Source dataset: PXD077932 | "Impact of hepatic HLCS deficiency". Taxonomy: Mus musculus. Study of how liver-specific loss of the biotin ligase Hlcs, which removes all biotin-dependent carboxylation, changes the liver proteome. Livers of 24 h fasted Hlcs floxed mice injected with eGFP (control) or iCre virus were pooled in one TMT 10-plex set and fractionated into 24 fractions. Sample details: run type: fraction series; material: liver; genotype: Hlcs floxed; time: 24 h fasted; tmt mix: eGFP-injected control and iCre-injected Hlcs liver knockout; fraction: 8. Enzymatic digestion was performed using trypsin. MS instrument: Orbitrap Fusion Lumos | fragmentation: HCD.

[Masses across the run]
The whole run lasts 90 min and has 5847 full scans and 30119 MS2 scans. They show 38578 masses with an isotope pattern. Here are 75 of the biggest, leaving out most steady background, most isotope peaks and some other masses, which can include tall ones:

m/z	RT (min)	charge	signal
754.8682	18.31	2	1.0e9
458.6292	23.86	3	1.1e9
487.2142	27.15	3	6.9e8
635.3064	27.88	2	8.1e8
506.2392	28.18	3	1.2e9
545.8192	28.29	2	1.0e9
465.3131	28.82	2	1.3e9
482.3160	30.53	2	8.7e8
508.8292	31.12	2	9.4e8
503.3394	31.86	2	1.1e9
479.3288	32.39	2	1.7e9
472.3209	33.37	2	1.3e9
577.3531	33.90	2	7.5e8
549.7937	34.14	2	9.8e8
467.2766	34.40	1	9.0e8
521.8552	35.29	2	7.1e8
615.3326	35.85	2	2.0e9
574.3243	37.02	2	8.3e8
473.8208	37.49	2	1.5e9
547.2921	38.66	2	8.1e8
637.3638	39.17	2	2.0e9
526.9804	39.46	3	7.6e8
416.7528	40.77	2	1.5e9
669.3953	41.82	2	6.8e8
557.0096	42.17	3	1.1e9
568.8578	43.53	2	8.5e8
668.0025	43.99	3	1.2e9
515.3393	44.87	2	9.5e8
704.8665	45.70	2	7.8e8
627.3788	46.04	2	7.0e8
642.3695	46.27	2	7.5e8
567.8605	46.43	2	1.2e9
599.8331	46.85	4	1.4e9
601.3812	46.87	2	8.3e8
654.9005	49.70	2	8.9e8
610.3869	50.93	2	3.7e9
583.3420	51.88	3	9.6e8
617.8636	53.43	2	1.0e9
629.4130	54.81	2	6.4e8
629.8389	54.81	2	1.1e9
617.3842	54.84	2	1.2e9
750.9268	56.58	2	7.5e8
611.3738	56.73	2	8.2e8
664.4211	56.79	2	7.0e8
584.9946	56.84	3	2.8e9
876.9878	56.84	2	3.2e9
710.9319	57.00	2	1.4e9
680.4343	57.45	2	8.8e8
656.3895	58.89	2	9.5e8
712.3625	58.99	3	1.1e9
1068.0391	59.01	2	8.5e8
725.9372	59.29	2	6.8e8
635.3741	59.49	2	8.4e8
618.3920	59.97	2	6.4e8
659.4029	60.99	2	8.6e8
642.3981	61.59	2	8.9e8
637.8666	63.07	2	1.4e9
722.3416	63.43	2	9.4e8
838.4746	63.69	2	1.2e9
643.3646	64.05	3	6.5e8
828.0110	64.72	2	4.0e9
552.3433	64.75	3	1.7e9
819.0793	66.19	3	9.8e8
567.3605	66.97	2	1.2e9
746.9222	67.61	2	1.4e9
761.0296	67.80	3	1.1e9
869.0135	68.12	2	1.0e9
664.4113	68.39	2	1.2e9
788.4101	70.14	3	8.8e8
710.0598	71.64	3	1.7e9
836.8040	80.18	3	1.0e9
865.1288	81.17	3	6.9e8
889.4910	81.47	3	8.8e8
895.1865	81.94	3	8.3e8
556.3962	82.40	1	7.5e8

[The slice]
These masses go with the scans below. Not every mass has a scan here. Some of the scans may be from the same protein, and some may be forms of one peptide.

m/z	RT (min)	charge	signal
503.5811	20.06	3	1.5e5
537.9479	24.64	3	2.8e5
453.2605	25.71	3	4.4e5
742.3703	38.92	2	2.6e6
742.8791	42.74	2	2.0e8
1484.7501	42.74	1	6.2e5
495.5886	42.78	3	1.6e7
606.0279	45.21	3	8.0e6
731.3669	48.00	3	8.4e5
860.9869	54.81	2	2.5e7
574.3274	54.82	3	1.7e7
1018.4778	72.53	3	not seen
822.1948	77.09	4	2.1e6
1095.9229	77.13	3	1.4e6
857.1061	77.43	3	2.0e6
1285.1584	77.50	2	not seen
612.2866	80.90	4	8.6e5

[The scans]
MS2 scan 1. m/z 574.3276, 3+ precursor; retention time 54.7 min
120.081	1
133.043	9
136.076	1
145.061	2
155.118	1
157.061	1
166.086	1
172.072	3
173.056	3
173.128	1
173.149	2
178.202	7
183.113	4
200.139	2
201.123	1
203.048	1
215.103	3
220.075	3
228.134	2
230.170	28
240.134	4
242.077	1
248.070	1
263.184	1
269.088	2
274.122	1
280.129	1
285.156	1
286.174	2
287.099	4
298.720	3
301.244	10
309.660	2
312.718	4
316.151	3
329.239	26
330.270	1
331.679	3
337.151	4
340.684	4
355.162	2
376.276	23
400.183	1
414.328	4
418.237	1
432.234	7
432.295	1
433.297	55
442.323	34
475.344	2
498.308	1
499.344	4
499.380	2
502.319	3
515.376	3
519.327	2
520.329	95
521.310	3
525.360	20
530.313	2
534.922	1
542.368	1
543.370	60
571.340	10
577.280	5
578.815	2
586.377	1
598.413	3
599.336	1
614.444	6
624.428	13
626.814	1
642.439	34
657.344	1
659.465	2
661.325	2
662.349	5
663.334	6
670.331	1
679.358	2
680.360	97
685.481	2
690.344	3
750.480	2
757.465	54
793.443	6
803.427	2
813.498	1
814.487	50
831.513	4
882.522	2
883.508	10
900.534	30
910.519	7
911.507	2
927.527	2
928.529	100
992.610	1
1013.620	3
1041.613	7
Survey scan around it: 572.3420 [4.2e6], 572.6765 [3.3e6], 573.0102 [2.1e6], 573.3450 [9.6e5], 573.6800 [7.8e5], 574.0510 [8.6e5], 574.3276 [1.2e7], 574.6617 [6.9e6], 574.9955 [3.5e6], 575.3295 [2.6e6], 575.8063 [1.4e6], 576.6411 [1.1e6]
Sequences that fit:
* (+229.16)-VITVDGNIC(+57.02)SGK(+229.16) (0.99)
Annotated peaks:
imm(C(cam))	133.043
int SG	145.061
int GN	172.072
int DG	173.056
int TV-28	173.128
int TV-18	183.113
int NI-28	200.139
int TV	201.123
int VD	215.103
int C(+57.02)S-28	220.075
int NI	228.134
cleaved tag	230.170
int C(+57.02)S	248.070
int IC(+57.02)	274.122
int GNI	285.156
int DGN	287.099
a1	301.244
int TVD	316.151
b1	329.239
y4-18^2	331.679
y4^2	340.684
y1	376.276
int DGNI	400.183
a2	414.328
y2	433.297
b2	442.323
y3-18	502.319
a3	515.376
y3	520.329
b3-18	525.360
b3	543.370
a4	614.444
b4-18	624.428
b4	642.439
y4-18	662.349
y4-17	663.334
y4	680.360
b5	757.465
y5	793.443
b6	814.487
a7	900.534
b7-18	910.519
b7-17	911.507
b7	928.529
a8	1013.620
b8	1041.613

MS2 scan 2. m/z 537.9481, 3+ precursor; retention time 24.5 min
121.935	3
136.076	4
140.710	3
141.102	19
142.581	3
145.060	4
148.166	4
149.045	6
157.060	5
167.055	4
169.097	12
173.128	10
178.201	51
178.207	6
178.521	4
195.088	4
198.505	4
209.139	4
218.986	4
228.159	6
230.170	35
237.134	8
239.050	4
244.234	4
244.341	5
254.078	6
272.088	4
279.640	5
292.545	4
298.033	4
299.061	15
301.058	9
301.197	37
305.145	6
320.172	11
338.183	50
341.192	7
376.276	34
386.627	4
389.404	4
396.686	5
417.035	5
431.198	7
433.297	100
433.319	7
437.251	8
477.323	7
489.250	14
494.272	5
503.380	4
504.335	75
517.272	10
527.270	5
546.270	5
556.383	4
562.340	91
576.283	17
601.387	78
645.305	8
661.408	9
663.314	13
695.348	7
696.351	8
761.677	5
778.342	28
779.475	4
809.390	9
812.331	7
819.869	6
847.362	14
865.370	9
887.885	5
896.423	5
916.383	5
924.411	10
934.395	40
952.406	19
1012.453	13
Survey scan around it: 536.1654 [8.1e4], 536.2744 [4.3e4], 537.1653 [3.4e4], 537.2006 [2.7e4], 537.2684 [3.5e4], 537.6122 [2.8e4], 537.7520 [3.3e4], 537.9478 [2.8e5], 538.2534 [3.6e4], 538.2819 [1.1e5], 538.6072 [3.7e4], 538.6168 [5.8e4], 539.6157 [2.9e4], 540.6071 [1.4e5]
Sequences that fit:
* SLHVGSNNSDPAGK(+229.16) (0.99)
Annotated peaks:
int PA-28	141.102
int GS	145.060
int PA	169.097
a2	173.128
int HV-28	209.139
cleaved tag	230.170
int HV	237.134
y4^2	301.197
b3-18	320.172
b3	338.183
y1	376.276
b8-17^2	396.686
y2	433.297
b4	437.251
b5	494.272
y3	504.335
y4	601.387
b7	695.348
b8	809.390
b9	896.423

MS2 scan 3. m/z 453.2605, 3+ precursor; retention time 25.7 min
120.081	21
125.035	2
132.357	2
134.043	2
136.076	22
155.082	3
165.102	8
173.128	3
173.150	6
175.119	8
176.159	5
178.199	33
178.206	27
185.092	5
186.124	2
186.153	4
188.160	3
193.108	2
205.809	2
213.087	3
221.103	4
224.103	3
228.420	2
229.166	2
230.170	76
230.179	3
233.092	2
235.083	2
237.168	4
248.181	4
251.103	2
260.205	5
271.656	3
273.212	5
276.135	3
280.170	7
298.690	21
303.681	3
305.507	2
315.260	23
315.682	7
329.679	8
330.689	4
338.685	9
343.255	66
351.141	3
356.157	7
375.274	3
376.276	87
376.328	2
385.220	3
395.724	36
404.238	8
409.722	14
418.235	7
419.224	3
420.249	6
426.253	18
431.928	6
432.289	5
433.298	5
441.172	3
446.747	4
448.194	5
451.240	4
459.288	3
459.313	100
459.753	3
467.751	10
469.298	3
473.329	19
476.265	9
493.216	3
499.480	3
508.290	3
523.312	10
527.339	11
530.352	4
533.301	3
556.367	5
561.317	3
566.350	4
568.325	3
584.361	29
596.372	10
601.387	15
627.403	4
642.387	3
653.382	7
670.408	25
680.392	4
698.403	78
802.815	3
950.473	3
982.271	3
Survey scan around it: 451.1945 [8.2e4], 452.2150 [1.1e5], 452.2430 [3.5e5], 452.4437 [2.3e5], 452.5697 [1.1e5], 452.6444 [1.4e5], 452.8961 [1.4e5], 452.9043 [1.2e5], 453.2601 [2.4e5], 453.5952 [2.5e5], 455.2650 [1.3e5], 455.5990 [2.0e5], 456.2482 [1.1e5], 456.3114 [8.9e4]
Sequences that fit:
* (+229.16)-LPSGNHM(+15.99)K(+229.16) (0.98)
Annotated peaks:
cleaved tag	230.170
y3-64^2	298.690
a1	315.260
y3^2	330.689
b1	343.255
int PSGN	356.157
y1	376.276
b6-17^2	409.722
b6^2	418.235
p-64^3	431.928
y2-64	459.313
int PSGNH	493.216
y2	523.312
b3	527.339
a4	556.367
b4-18	566.350
b4	584.361
y3-64	596.372
a5	670.408
b5-18	680.392
b5	698.403

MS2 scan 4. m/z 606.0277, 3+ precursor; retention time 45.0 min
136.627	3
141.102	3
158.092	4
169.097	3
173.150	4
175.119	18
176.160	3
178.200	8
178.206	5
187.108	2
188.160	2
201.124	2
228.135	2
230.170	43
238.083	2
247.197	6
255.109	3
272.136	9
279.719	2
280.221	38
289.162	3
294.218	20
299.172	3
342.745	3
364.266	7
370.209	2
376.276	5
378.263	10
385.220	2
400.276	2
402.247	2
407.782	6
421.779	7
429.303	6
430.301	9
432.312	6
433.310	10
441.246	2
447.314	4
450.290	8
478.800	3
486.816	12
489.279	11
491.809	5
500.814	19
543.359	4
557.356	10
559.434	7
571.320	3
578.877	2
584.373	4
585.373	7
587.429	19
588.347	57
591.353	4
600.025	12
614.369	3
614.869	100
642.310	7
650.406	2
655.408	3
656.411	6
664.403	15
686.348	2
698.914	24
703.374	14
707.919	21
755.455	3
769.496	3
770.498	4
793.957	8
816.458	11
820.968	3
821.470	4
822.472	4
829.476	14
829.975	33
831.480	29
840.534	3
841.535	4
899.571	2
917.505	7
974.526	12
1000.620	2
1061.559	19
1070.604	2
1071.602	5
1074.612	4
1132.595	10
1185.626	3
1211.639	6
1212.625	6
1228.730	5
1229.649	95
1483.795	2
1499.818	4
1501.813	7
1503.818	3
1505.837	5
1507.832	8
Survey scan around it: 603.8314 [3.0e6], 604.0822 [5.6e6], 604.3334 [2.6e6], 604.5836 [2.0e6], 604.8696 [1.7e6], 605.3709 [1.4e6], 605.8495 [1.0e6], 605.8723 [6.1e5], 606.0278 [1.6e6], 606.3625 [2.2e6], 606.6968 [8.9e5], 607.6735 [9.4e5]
Sequences that fit:
* (+229.16)-K(+229.16)PASGTLDVSLNR (0.99)
Annotated peaks:
int PA-28	141.102
y1-17	158.092
int PA	169.097
y1	175.119
int VS	187.108
int SL	201.124
int LN	228.135
cleaved tag	230.170
y2-17	272.136
y2	289.162
b1^2	294.218
b2^2	342.745
b3^2	378.263
y3-17	385.220
y3	402.247
b4^2	421.779
b5^2	450.290
y4	489.279
b6-18^2	491.809
b6^2	500.814
b7^2	557.356
a1	559.434
y5-17	571.320
b1	587.429
y5	588.347
p-18^3	600.025
b8^2	614.869
b9^2	664.403
y6-17	686.348
b10-18^2	698.914
y6	703.374
b10^2	707.919
b11-18^2	755.455
y7	816.458
b5	899.571
y8	917.505
y9	974.526
b6	1000.620
y10	1061.559
y11	1132.595
y12-18	1211.639
y12-17	1212.625
b8	1228.730
y12	1229.649

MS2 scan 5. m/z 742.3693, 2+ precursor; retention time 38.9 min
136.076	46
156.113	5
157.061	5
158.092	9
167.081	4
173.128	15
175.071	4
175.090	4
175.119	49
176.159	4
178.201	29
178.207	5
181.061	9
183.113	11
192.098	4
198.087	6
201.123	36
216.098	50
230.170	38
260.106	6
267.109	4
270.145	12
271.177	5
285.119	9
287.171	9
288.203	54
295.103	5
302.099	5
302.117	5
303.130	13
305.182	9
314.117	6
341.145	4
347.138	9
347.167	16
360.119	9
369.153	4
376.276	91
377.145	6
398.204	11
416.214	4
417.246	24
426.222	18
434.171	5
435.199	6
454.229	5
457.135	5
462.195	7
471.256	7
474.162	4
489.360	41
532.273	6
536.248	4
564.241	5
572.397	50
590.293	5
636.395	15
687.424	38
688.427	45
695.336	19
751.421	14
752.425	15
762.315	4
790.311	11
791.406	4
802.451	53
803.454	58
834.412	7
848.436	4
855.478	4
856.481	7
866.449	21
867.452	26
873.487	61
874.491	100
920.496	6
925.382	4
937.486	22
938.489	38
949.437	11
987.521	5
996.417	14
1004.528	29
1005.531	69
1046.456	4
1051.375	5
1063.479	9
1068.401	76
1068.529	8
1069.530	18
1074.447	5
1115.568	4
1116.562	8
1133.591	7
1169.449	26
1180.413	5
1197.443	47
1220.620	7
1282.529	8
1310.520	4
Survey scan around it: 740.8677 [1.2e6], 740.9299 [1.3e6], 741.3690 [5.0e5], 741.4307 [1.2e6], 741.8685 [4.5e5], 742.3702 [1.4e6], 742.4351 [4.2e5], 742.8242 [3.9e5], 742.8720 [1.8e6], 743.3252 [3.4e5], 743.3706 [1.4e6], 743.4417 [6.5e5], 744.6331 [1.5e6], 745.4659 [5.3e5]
Sequences that fit:
* LSSQMADDM(+15.99)LK(+229.16) (0.99)
Annotated peaks:
a2	173.128
b2-18	183.113
b2	201.123
cleaved tag	230.170
b3-18	270.145
y1	376.276
b4-18	398.204
b4	416.214
y2	489.360
y3-64	572.397
y3	636.395
y4-64	687.424
y4	751.421
y5-64	802.451
y5-18	848.436
y5	866.449
y6-64	873.487
y6	937.486
y7-64	1004.528
y7	1068.529

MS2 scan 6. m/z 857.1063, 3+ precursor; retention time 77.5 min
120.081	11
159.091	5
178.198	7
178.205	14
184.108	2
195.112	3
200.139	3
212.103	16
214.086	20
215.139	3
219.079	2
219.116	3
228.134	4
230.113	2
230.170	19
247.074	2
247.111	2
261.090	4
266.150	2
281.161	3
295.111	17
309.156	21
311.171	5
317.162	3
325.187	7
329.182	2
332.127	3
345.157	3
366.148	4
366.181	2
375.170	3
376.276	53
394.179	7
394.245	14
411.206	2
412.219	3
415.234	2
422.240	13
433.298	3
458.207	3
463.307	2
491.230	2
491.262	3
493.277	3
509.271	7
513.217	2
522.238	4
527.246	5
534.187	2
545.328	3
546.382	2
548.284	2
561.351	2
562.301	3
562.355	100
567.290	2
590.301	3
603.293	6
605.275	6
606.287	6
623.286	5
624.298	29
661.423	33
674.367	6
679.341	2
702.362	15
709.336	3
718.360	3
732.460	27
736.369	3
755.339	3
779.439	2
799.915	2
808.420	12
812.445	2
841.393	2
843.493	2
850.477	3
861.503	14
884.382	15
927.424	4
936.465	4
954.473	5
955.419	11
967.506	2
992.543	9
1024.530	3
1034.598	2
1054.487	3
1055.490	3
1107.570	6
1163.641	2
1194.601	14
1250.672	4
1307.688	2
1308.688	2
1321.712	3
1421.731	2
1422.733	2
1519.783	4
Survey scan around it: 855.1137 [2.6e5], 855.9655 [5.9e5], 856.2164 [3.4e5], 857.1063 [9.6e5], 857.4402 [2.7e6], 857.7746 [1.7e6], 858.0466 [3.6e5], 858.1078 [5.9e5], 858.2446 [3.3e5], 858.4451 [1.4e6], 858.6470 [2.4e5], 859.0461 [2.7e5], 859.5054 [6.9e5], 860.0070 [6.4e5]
Sequences that fit:
* FM(+15.99)VQTIFAPPNISDMEAVWK(+229.16) (0.99)
Annotated peaks:
imm(F)	120.081
imm(W)	159.091
int PN-28	184.108
int PP	195.112
int VQ-28	200.139
int PN	212.103
int TI	215.139
int DM-28	219.079
int M(+15.99)V-28	219.116
int VQ	228.134
int QT	230.113
cleaved tag	230.170
int DM	247.074
int M(+15.99)V	247.111
int ME	261.090
int APP	266.150
b2	295.111
int PPN	309.156
int VQT-18	311.171
int PNI	325.187
int VQT	329.182
int MEA	332.127
a3	366.181
int M(+15.99)VQ	375.170
y1	376.276
b3	394.179
int PNIS	412.219
int PPNI	422.240
int PPNIS	509.271
b4	522.238
int PNISD	527.246
y2-17	545.328
y2	562.355
b5-18	605.275
b5	623.286
int PPNISD	624.298
y3	661.423
y10-18^2	702.362
b6-18	718.360
y4	732.460
b6	736.369
y12-17^2	799.915
y12^2	808.420
y5-18	843.493
y5	861.503
b8-18	936.465
b8	954.473
y6	992.543
y16^2	1024.530
y7	1107.570
y8	1194.601
y9	1307.688
y9 13C	1308.688
y10	1421.731
y10 13C	1422.733

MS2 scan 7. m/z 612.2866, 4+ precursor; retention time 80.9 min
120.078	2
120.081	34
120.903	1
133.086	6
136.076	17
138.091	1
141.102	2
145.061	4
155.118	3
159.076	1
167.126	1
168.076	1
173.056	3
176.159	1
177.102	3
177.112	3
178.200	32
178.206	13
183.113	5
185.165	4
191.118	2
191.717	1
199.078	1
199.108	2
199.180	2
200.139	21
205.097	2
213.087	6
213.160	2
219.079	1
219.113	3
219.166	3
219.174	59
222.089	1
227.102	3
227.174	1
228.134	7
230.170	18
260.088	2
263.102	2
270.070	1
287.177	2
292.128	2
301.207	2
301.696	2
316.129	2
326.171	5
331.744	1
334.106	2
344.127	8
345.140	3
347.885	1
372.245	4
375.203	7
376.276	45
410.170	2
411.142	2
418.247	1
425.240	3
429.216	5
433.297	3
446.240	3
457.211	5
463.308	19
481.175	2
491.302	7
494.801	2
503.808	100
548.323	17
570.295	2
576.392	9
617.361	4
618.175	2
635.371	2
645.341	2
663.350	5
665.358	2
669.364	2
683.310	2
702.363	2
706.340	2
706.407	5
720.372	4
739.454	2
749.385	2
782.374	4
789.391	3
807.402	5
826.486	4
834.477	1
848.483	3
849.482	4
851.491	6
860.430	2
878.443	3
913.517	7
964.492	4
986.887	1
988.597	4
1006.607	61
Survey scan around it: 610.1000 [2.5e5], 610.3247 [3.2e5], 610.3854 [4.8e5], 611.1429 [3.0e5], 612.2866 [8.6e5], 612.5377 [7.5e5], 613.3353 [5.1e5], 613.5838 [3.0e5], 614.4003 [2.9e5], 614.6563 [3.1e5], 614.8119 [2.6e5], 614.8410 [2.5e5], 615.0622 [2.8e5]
Sequences that fit: unidentified

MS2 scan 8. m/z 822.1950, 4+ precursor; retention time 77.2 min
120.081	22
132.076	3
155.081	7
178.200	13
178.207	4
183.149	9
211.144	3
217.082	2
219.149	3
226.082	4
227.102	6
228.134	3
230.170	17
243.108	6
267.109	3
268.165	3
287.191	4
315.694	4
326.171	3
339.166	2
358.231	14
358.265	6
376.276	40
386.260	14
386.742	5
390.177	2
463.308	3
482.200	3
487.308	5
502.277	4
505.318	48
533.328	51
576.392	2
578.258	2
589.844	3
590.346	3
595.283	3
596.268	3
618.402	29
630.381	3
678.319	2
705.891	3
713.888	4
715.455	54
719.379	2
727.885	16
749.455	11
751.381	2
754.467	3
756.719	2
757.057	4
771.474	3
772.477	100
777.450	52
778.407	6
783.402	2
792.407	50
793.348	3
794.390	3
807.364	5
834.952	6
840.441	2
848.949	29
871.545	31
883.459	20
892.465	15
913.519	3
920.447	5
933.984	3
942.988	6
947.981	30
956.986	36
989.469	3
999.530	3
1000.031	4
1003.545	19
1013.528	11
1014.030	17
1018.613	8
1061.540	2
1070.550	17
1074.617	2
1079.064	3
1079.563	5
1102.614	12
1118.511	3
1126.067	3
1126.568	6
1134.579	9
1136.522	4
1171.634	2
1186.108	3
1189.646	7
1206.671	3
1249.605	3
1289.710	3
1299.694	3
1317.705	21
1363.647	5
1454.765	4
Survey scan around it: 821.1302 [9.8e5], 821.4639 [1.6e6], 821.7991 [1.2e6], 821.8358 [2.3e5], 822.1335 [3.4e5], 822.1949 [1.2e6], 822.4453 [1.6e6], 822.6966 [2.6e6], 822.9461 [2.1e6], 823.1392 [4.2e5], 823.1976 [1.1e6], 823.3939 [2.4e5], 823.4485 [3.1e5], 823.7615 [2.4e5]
Sequences that fit:
* (+229.16)-GVFPFPEVSQHELSEINQFVGPLEK(+229.16) (0.99)
Annotated peaks:
imm(F)	120.081
int GP	155.081
int PL-28	183.149
int PL	211.144
int SE	217.082
int PE	227.102
int IN	228.134
cleaved tag	230.170
int NQ	243.108
int HE	267.109
int GPL	268.165
b1	287.191
int PEV	326.171
y4^2	358.231
a2	358.265
y1	376.276
b2	386.260
y5^2	386.742
int NQF	390.177
int SQHE	482.200
y2-18	487.308
y2	505.318
b3	533.328
y3	618.402
b4	630.381
int PEVSQH	678.319
y4	715.455
b11-17^2	719.379
b11^2	727.885
a5	749.455
y5-18	754.467
y5	772.477
b5	777.450
b12-18^2	783.402
b12^2	792.407
b13-17^2	840.441
b13^2	848.949
y6	871.545
b14-18^2	883.459
b14^2	892.465
b15-18^2	947.981
b15^2	956.986
b7	1003.545
b16^2	1013.528
b16^2 13C	1014.030
y7	1018.613
b17-18^2	1061.540
b17^2	1070.550
a8	1074.617
b8	1102.614
b18-17^2	1126.067
b18-17^2 13C	1126.568
b18^2	1134.579
b9-18	1171.634
b9	1189.646
a10	1289.710
b10-18	1299.694
b10	1317.705
b11	1454.765

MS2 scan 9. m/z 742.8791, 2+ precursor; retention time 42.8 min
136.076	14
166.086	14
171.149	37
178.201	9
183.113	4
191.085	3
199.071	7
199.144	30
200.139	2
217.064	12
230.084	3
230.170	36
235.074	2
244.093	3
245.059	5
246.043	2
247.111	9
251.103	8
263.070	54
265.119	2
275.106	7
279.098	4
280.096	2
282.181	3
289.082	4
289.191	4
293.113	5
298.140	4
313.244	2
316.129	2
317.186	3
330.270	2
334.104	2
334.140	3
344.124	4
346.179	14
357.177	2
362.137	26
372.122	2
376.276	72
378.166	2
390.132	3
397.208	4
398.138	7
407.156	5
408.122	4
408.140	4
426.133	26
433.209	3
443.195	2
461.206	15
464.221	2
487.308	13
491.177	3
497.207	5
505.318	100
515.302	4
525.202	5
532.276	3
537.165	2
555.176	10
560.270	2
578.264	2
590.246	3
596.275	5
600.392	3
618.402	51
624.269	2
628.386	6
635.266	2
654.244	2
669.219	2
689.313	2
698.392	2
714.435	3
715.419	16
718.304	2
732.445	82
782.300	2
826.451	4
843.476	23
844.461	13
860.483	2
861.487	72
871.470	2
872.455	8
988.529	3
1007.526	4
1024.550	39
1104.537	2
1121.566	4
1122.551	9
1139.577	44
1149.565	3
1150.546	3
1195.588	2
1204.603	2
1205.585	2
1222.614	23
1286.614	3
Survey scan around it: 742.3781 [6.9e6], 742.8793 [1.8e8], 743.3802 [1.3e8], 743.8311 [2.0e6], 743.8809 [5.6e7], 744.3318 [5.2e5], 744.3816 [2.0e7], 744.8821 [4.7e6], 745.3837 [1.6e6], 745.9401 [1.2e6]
Sequences that fit:
* VVM(+15.99)DYENLEK(+229.16) (0.99)
Annotated peaks:
imm(Y)	136.076
a2	171.149
b2	199.144
cleaved tag	230.170
int M(+15.99)D-28	235.074
int EN	244.093
int VM(+15.99)	247.111
int DY-28	251.103
int M(+15.99)D	263.070
int YE-28	265.119
int DY	279.098
b3-64	282.181
int YE	293.113
b3	346.179
int ENL	357.177
int VM(+15.99)D	362.137
y1	376.276
int DYE-18	390.132
b4-64	397.208
int YEN	407.156
int DYE	408.140
int M(+15.99)DY	426.133
a4	433.209
b4-18	443.195
b4	461.206
y2-18	487.308
y2	505.318
int VM(+15.99)DY	525.202
int M(+15.99)DYE	555.176
b5-64	560.270
a5	596.275
y3-18	600.392
y3	618.402
b5	624.269
b6-64	689.313
y4-18	714.435
y4-17	715.419
y4	732.445
y5-18	843.476
y5-17	844.461
y5	861.487
y6-17	1007.526
y6	1024.550
y7-18	1121.566
y7-17	1122.551
y7	1139.577
y8-64	1222.614
y8	1286.614

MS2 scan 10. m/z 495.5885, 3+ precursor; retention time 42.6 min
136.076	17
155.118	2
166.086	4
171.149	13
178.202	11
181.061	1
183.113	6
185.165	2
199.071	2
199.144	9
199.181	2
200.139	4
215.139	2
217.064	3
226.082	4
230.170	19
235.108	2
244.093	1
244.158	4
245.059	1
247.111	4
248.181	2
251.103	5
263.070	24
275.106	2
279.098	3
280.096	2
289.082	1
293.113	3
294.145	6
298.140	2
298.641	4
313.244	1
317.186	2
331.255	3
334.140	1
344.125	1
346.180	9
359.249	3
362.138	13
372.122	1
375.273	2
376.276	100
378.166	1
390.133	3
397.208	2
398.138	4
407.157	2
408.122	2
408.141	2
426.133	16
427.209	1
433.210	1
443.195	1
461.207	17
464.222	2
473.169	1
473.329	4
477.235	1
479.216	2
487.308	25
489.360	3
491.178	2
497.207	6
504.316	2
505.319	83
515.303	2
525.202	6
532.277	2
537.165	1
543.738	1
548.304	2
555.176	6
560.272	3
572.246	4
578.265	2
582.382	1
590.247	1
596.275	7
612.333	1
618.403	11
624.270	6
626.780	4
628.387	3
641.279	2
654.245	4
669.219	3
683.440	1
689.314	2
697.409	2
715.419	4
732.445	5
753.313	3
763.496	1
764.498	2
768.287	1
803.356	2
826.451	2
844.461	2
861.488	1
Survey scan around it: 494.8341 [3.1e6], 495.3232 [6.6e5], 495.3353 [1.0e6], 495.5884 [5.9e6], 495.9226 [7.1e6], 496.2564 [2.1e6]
Same neutral mass as scan 9, in a different charge state and at about the same time. Shared peaks include that scan's b3, b4, b5, y1, y2, y3, y4 and y5.
Sequences that fit:
* VVM(+15.99)DYENLEK(+229.16) (0.99)
Annotated peaks:
imm(Y)	136.076
a2	171.149
b2	199.144
int EN-18	226.082
cleaved tag	230.170
int EN	244.093
y2-18^2	244.158
int VM(+15.99)	247.111
int DY-28	251.103
int M(+15.99)D	263.070
int DY	279.098
int YE	293.113
b3	346.180
y1-17	359.249
int VM(+15.99)D	362.138
y1	376.276
int DYE-18	390.133
b4-64	397.208
int YEN	407.157
int DYE	408.141
int M(+15.99)DY	426.133
a4	433.210
b4-18	443.195
b4	461.207
y2-18	487.308
y2	505.319
int VM(+15.99)DY	525.202
int M(+15.99)DYE	555.176
b5-64	560.272
a5	596.275
y3	618.403
b5	624.270
b6-64	689.314
y4-17	715.419
y4	732.445
b6	753.313
b7-64	803.356
y5-17	844.461
y5	861.488

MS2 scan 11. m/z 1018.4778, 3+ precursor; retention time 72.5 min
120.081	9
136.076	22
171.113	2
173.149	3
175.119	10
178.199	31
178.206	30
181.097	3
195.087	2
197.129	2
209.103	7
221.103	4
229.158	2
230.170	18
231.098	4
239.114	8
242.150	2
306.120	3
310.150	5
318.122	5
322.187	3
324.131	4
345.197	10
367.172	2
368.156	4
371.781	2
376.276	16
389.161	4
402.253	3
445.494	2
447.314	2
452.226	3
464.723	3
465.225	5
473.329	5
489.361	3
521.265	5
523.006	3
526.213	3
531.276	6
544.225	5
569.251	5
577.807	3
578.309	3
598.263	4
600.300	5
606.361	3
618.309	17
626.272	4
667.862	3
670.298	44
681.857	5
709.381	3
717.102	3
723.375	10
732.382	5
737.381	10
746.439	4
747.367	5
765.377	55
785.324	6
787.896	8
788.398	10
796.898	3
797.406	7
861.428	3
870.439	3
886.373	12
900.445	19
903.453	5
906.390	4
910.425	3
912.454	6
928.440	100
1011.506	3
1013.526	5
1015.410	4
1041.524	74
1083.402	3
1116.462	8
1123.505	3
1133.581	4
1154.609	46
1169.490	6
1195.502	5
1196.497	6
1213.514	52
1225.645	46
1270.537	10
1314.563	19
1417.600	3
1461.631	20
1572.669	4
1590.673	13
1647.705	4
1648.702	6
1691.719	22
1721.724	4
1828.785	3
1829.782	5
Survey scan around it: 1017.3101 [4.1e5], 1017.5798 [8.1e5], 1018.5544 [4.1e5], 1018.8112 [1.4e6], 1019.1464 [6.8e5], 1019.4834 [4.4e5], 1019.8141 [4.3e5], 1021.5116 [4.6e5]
Sequences that fit:
* (+229.16)-DWSFYILAHTEFTPTETDTYAC(+57.02)R (0.99)
Annotated peaks:
imm(F)	120.081
imm(Y)	136.076
y1	175.119
int AH	209.103
int HT-18	221.103
cleaved tag	230.170
int TE	231.098
int HT	239.114
int AHT	310.150
y2-17	318.122
int LAH	322.187
b1	345.197
int HTE	368.156
y3-17	389.161
b2	531.276
int PTETD	544.225
y4	569.251
b3-18	600.300
b3	618.309
y5	670.298
b9^2	681.857
b10-18^2	723.375
b10^2	732.382
a4	737.381
b4-18	747.367
b4	765.377
y6	785.324
b11-18^2	787.896
b11-18^2 13C	788.398
b11^2	796.898
b12-18^2	861.428
b12^2	870.439
y7	886.373
a5	900.445
b5-18	910.425
b5	928.440
a6	1013.526
y8	1015.410
b6	1041.524
y9	1116.462
b7	1154.609
y10-18	1195.502
y10-17	1196.497
y10	1213.514
b8	1225.645
y11	1314.563
y12	1461.631
y13-18	1572.669
y13	1590.673
y14	1691.719
y15	1828.785
y15 13C	1829.782

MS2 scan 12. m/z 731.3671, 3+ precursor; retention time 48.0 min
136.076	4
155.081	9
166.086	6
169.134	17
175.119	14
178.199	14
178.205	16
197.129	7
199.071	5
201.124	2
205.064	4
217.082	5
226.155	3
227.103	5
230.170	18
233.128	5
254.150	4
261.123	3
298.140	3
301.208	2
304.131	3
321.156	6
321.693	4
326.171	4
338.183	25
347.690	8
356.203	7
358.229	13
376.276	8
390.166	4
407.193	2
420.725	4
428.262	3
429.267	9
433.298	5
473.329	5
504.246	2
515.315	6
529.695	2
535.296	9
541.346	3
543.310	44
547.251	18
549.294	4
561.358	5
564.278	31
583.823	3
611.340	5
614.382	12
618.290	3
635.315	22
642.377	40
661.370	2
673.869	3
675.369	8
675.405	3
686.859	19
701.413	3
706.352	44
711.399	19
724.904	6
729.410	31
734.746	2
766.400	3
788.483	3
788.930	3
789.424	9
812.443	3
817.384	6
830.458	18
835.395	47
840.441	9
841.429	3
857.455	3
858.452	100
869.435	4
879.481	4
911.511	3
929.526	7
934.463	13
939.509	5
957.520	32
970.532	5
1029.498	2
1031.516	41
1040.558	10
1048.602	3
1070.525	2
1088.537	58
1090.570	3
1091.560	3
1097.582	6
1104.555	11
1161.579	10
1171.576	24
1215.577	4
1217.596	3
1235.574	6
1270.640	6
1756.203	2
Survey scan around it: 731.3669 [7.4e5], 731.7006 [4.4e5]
Sequences that fit:
* (+229.16)-QANVSEVM(+15.99)GPVEAAPEYR (0.99)
Annotated peaks:
imm(Y)	136.076
int GP	155.081
int PV-28	169.134
y1	175.119
int PV	197.129
int SE-18	199.071
int M(+15.99)G	205.064
int SE	217.082
int PE	227.103
cleaved tag	230.170
int GPV	254.150
int APE	298.140
int VM(+15.99)G	304.131
y2-17	321.156
int PVE	326.171
y2	338.183
b1	358.229
int PEY	390.166
b2	429.267
a3	515.315
b3	543.310
y4-17	547.251
y4	564.278
a4	614.382
y11^2	618.290
y5	635.315
b4	642.377
a5	701.413
y6	706.352
b5-18	711.399
b5	729.410
y7-18	817.384
a6	830.458
y7	835.395
b6-18	840.441
b6-17	841.429
b6	858.452
a7	929.526
y8	934.463
b7-18	939.509
b7	957.520
y9	1031.516
b8-64	1040.558
y10-18	1070.525
y10	1088.537
b9-64	1097.582
b8	1104.555
b9	1161.579
y11-64	1171.576
y11	1235.574
y12-64	1270.640

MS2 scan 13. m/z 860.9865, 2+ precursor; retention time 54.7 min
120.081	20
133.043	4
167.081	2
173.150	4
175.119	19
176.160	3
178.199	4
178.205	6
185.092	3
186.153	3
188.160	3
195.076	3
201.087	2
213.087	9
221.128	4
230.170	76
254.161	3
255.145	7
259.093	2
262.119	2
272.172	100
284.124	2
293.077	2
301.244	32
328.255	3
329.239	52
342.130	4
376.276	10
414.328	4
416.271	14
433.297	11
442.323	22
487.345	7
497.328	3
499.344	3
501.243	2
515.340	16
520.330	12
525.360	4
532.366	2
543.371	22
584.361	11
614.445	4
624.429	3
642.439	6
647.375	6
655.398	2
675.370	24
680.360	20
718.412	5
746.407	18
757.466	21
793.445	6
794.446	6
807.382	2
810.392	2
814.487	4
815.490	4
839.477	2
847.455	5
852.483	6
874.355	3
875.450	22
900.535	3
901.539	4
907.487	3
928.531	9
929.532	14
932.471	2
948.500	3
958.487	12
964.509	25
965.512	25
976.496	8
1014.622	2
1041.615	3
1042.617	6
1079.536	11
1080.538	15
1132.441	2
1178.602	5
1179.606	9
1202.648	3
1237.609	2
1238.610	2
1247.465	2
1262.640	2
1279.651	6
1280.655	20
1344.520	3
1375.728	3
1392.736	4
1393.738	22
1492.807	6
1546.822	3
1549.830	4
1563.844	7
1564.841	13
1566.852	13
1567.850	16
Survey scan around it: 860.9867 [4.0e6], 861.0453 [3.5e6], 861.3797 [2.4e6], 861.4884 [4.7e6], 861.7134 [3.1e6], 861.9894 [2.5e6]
The same neutral mass as scan 1, at another charge and at about the same time. The peaks in common include scan 1's b6, b7, b8, y1, y2, y3, y4 and y5.
Sequences that fit:
* (+229.16)-VITVDGNIC(+57.02)SGK(+229.16) (0.99)
Annotated peaks:
imm(C(cam))	133.043
cleaved tag	230.170
a1	301.244
b1	329.239
y1	376.276
a2	414.328
y2-17	416.271
y2	433.297
b2	442.323
y3	520.330
b3-18	525.360
b3	543.371
a4	614.445
b4-18	624.429
b4	642.439
y4	680.360
b5	757.466
y5	793.445
b6	814.487
a7	900.535
y6	907.487
b7	928.531
y7	964.509
y7 13C	965.512
b8	1041.615
y8	1079.536
y9	1178.602
y10	1279.651
y11	1392.736

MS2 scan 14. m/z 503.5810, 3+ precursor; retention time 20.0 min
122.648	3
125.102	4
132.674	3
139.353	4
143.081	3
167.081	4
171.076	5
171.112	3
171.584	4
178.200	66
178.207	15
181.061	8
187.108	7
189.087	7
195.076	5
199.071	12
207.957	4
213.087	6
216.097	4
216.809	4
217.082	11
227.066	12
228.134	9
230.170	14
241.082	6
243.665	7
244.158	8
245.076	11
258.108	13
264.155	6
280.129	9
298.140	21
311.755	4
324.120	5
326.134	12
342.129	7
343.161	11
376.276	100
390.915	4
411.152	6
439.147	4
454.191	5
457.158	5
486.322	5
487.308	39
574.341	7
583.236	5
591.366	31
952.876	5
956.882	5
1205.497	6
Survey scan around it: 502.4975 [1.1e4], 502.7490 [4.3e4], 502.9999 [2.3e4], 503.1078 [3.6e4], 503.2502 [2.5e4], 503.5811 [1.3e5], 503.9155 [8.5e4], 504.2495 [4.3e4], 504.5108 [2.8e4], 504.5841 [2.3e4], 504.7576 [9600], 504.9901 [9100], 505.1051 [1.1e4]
Sequences that fit: unidentified

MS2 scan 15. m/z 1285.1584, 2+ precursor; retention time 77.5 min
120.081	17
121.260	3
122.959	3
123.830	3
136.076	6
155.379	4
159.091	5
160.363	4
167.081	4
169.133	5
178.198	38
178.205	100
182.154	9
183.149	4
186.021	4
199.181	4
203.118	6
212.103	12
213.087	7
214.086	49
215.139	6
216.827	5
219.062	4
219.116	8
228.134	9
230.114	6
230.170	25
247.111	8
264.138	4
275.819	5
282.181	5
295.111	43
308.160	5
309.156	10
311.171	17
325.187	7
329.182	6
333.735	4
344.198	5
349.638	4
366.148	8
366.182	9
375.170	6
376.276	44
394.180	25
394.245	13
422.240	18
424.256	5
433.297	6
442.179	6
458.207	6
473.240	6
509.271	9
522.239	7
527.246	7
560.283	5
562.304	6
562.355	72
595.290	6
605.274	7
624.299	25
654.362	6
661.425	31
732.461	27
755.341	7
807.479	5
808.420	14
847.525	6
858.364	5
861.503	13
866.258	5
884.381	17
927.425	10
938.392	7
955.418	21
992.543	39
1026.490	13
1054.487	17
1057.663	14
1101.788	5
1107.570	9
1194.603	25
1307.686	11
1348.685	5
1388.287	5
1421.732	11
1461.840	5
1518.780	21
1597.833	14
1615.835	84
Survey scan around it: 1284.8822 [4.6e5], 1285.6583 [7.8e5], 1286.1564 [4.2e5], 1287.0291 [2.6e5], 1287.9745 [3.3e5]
Same neutral mass as scan 6, at another charge and at about the same time. The peaks in common include that scan's y4, y5, y6, y7, y8, y9, y10 and y12^2.
Sequences that fit:
* FM(+15.99)VQTIFAPPNISDMEAVWK(+229.16) (0.99)
Annotated peaks:
imm(F)	120.081
imm(W)	159.091
int PN	212.103
int TI	215.139
int M(+15.99)V-28	219.116
int VQ	228.134
int QT	230.114
cleaved tag	230.170
int M(+15.99)V	247.111
b2	295.111
int PPN	309.156
int VQT-18	311.171
int PNI	325.187
int VQT	329.182
a3	366.182
int M(+15.99)VQ	375.170
y1	376.276
b3	394.180
int PPNI	422.240
int PPNIS	509.271
b4	522.239
int PNISD	527.246
y2	562.355
b5-18	605.274
int PPNISD	624.299
y3	661.425
y4	732.461
y12^2	808.420
y5	861.503
y6	992.543
y7	1107.570
y8	1194.603
y9	1307.686
y10	1421.732
y11	1518.780
y12-18	1597.833
y12	1615.835

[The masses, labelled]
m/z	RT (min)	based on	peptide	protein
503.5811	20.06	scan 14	unassigned	-
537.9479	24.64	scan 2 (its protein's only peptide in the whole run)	SLHVGSNNSDPAGK(+229.16)	Sash1 (rests on one peptide)
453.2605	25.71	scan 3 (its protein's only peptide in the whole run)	(+229.16)-LPSGNHM(+15.99)K(+229.16)	Mcam (rests on one peptide)
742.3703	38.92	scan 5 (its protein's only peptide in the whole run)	LSSQMADDM(+15.99)LK(+229.16)	Gcat (rests on one peptide)
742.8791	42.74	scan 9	VVM(+15.99)DYENLEK(+229.16)	Pnp
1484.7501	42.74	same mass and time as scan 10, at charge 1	VVM(+15.99)DYENLEK(+229.16)	Pnp
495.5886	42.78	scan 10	VVM(+15.99)DYENLEK(+229.16)	Pnp
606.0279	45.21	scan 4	(+229.16)-K(+229.16)PASGTLDVSLNR	Cops8
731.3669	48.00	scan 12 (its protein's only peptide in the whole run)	(+229.16)-QANVSEVM(+15.99)GPVEAAPEYR	Prpf31 (rests on one peptide)
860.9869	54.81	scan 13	(+229.16)-VITVDGNIC(+57.02)SGK(+229.16)	Ndufa10
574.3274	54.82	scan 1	(+229.16)-VITVDGNIC(+57.02)SGK(+229.16)	Ndufa10
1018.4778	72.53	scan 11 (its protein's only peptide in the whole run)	(+229.16)-DWSFYILAHTEFTPTETDTYAC(+57.02)R	B2m (rests on one peptide)
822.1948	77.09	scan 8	(+229.16)-GVFPFPEVSQHELSEINQFVGPLEK(+229.16)	Acad9
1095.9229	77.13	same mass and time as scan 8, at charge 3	(+229.16)-GVFPFPEVSQHELSEINQFVGPLEK(+229.16)	Acad9
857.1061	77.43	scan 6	FM(+15.99)VQTIFAPPNISDMEAVWK(+229.16)	Vapa
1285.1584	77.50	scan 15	FM(+15.99)VQTIFAPPNISDMEAVWK(+229.16)	Vapa
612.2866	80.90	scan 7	unassigned	-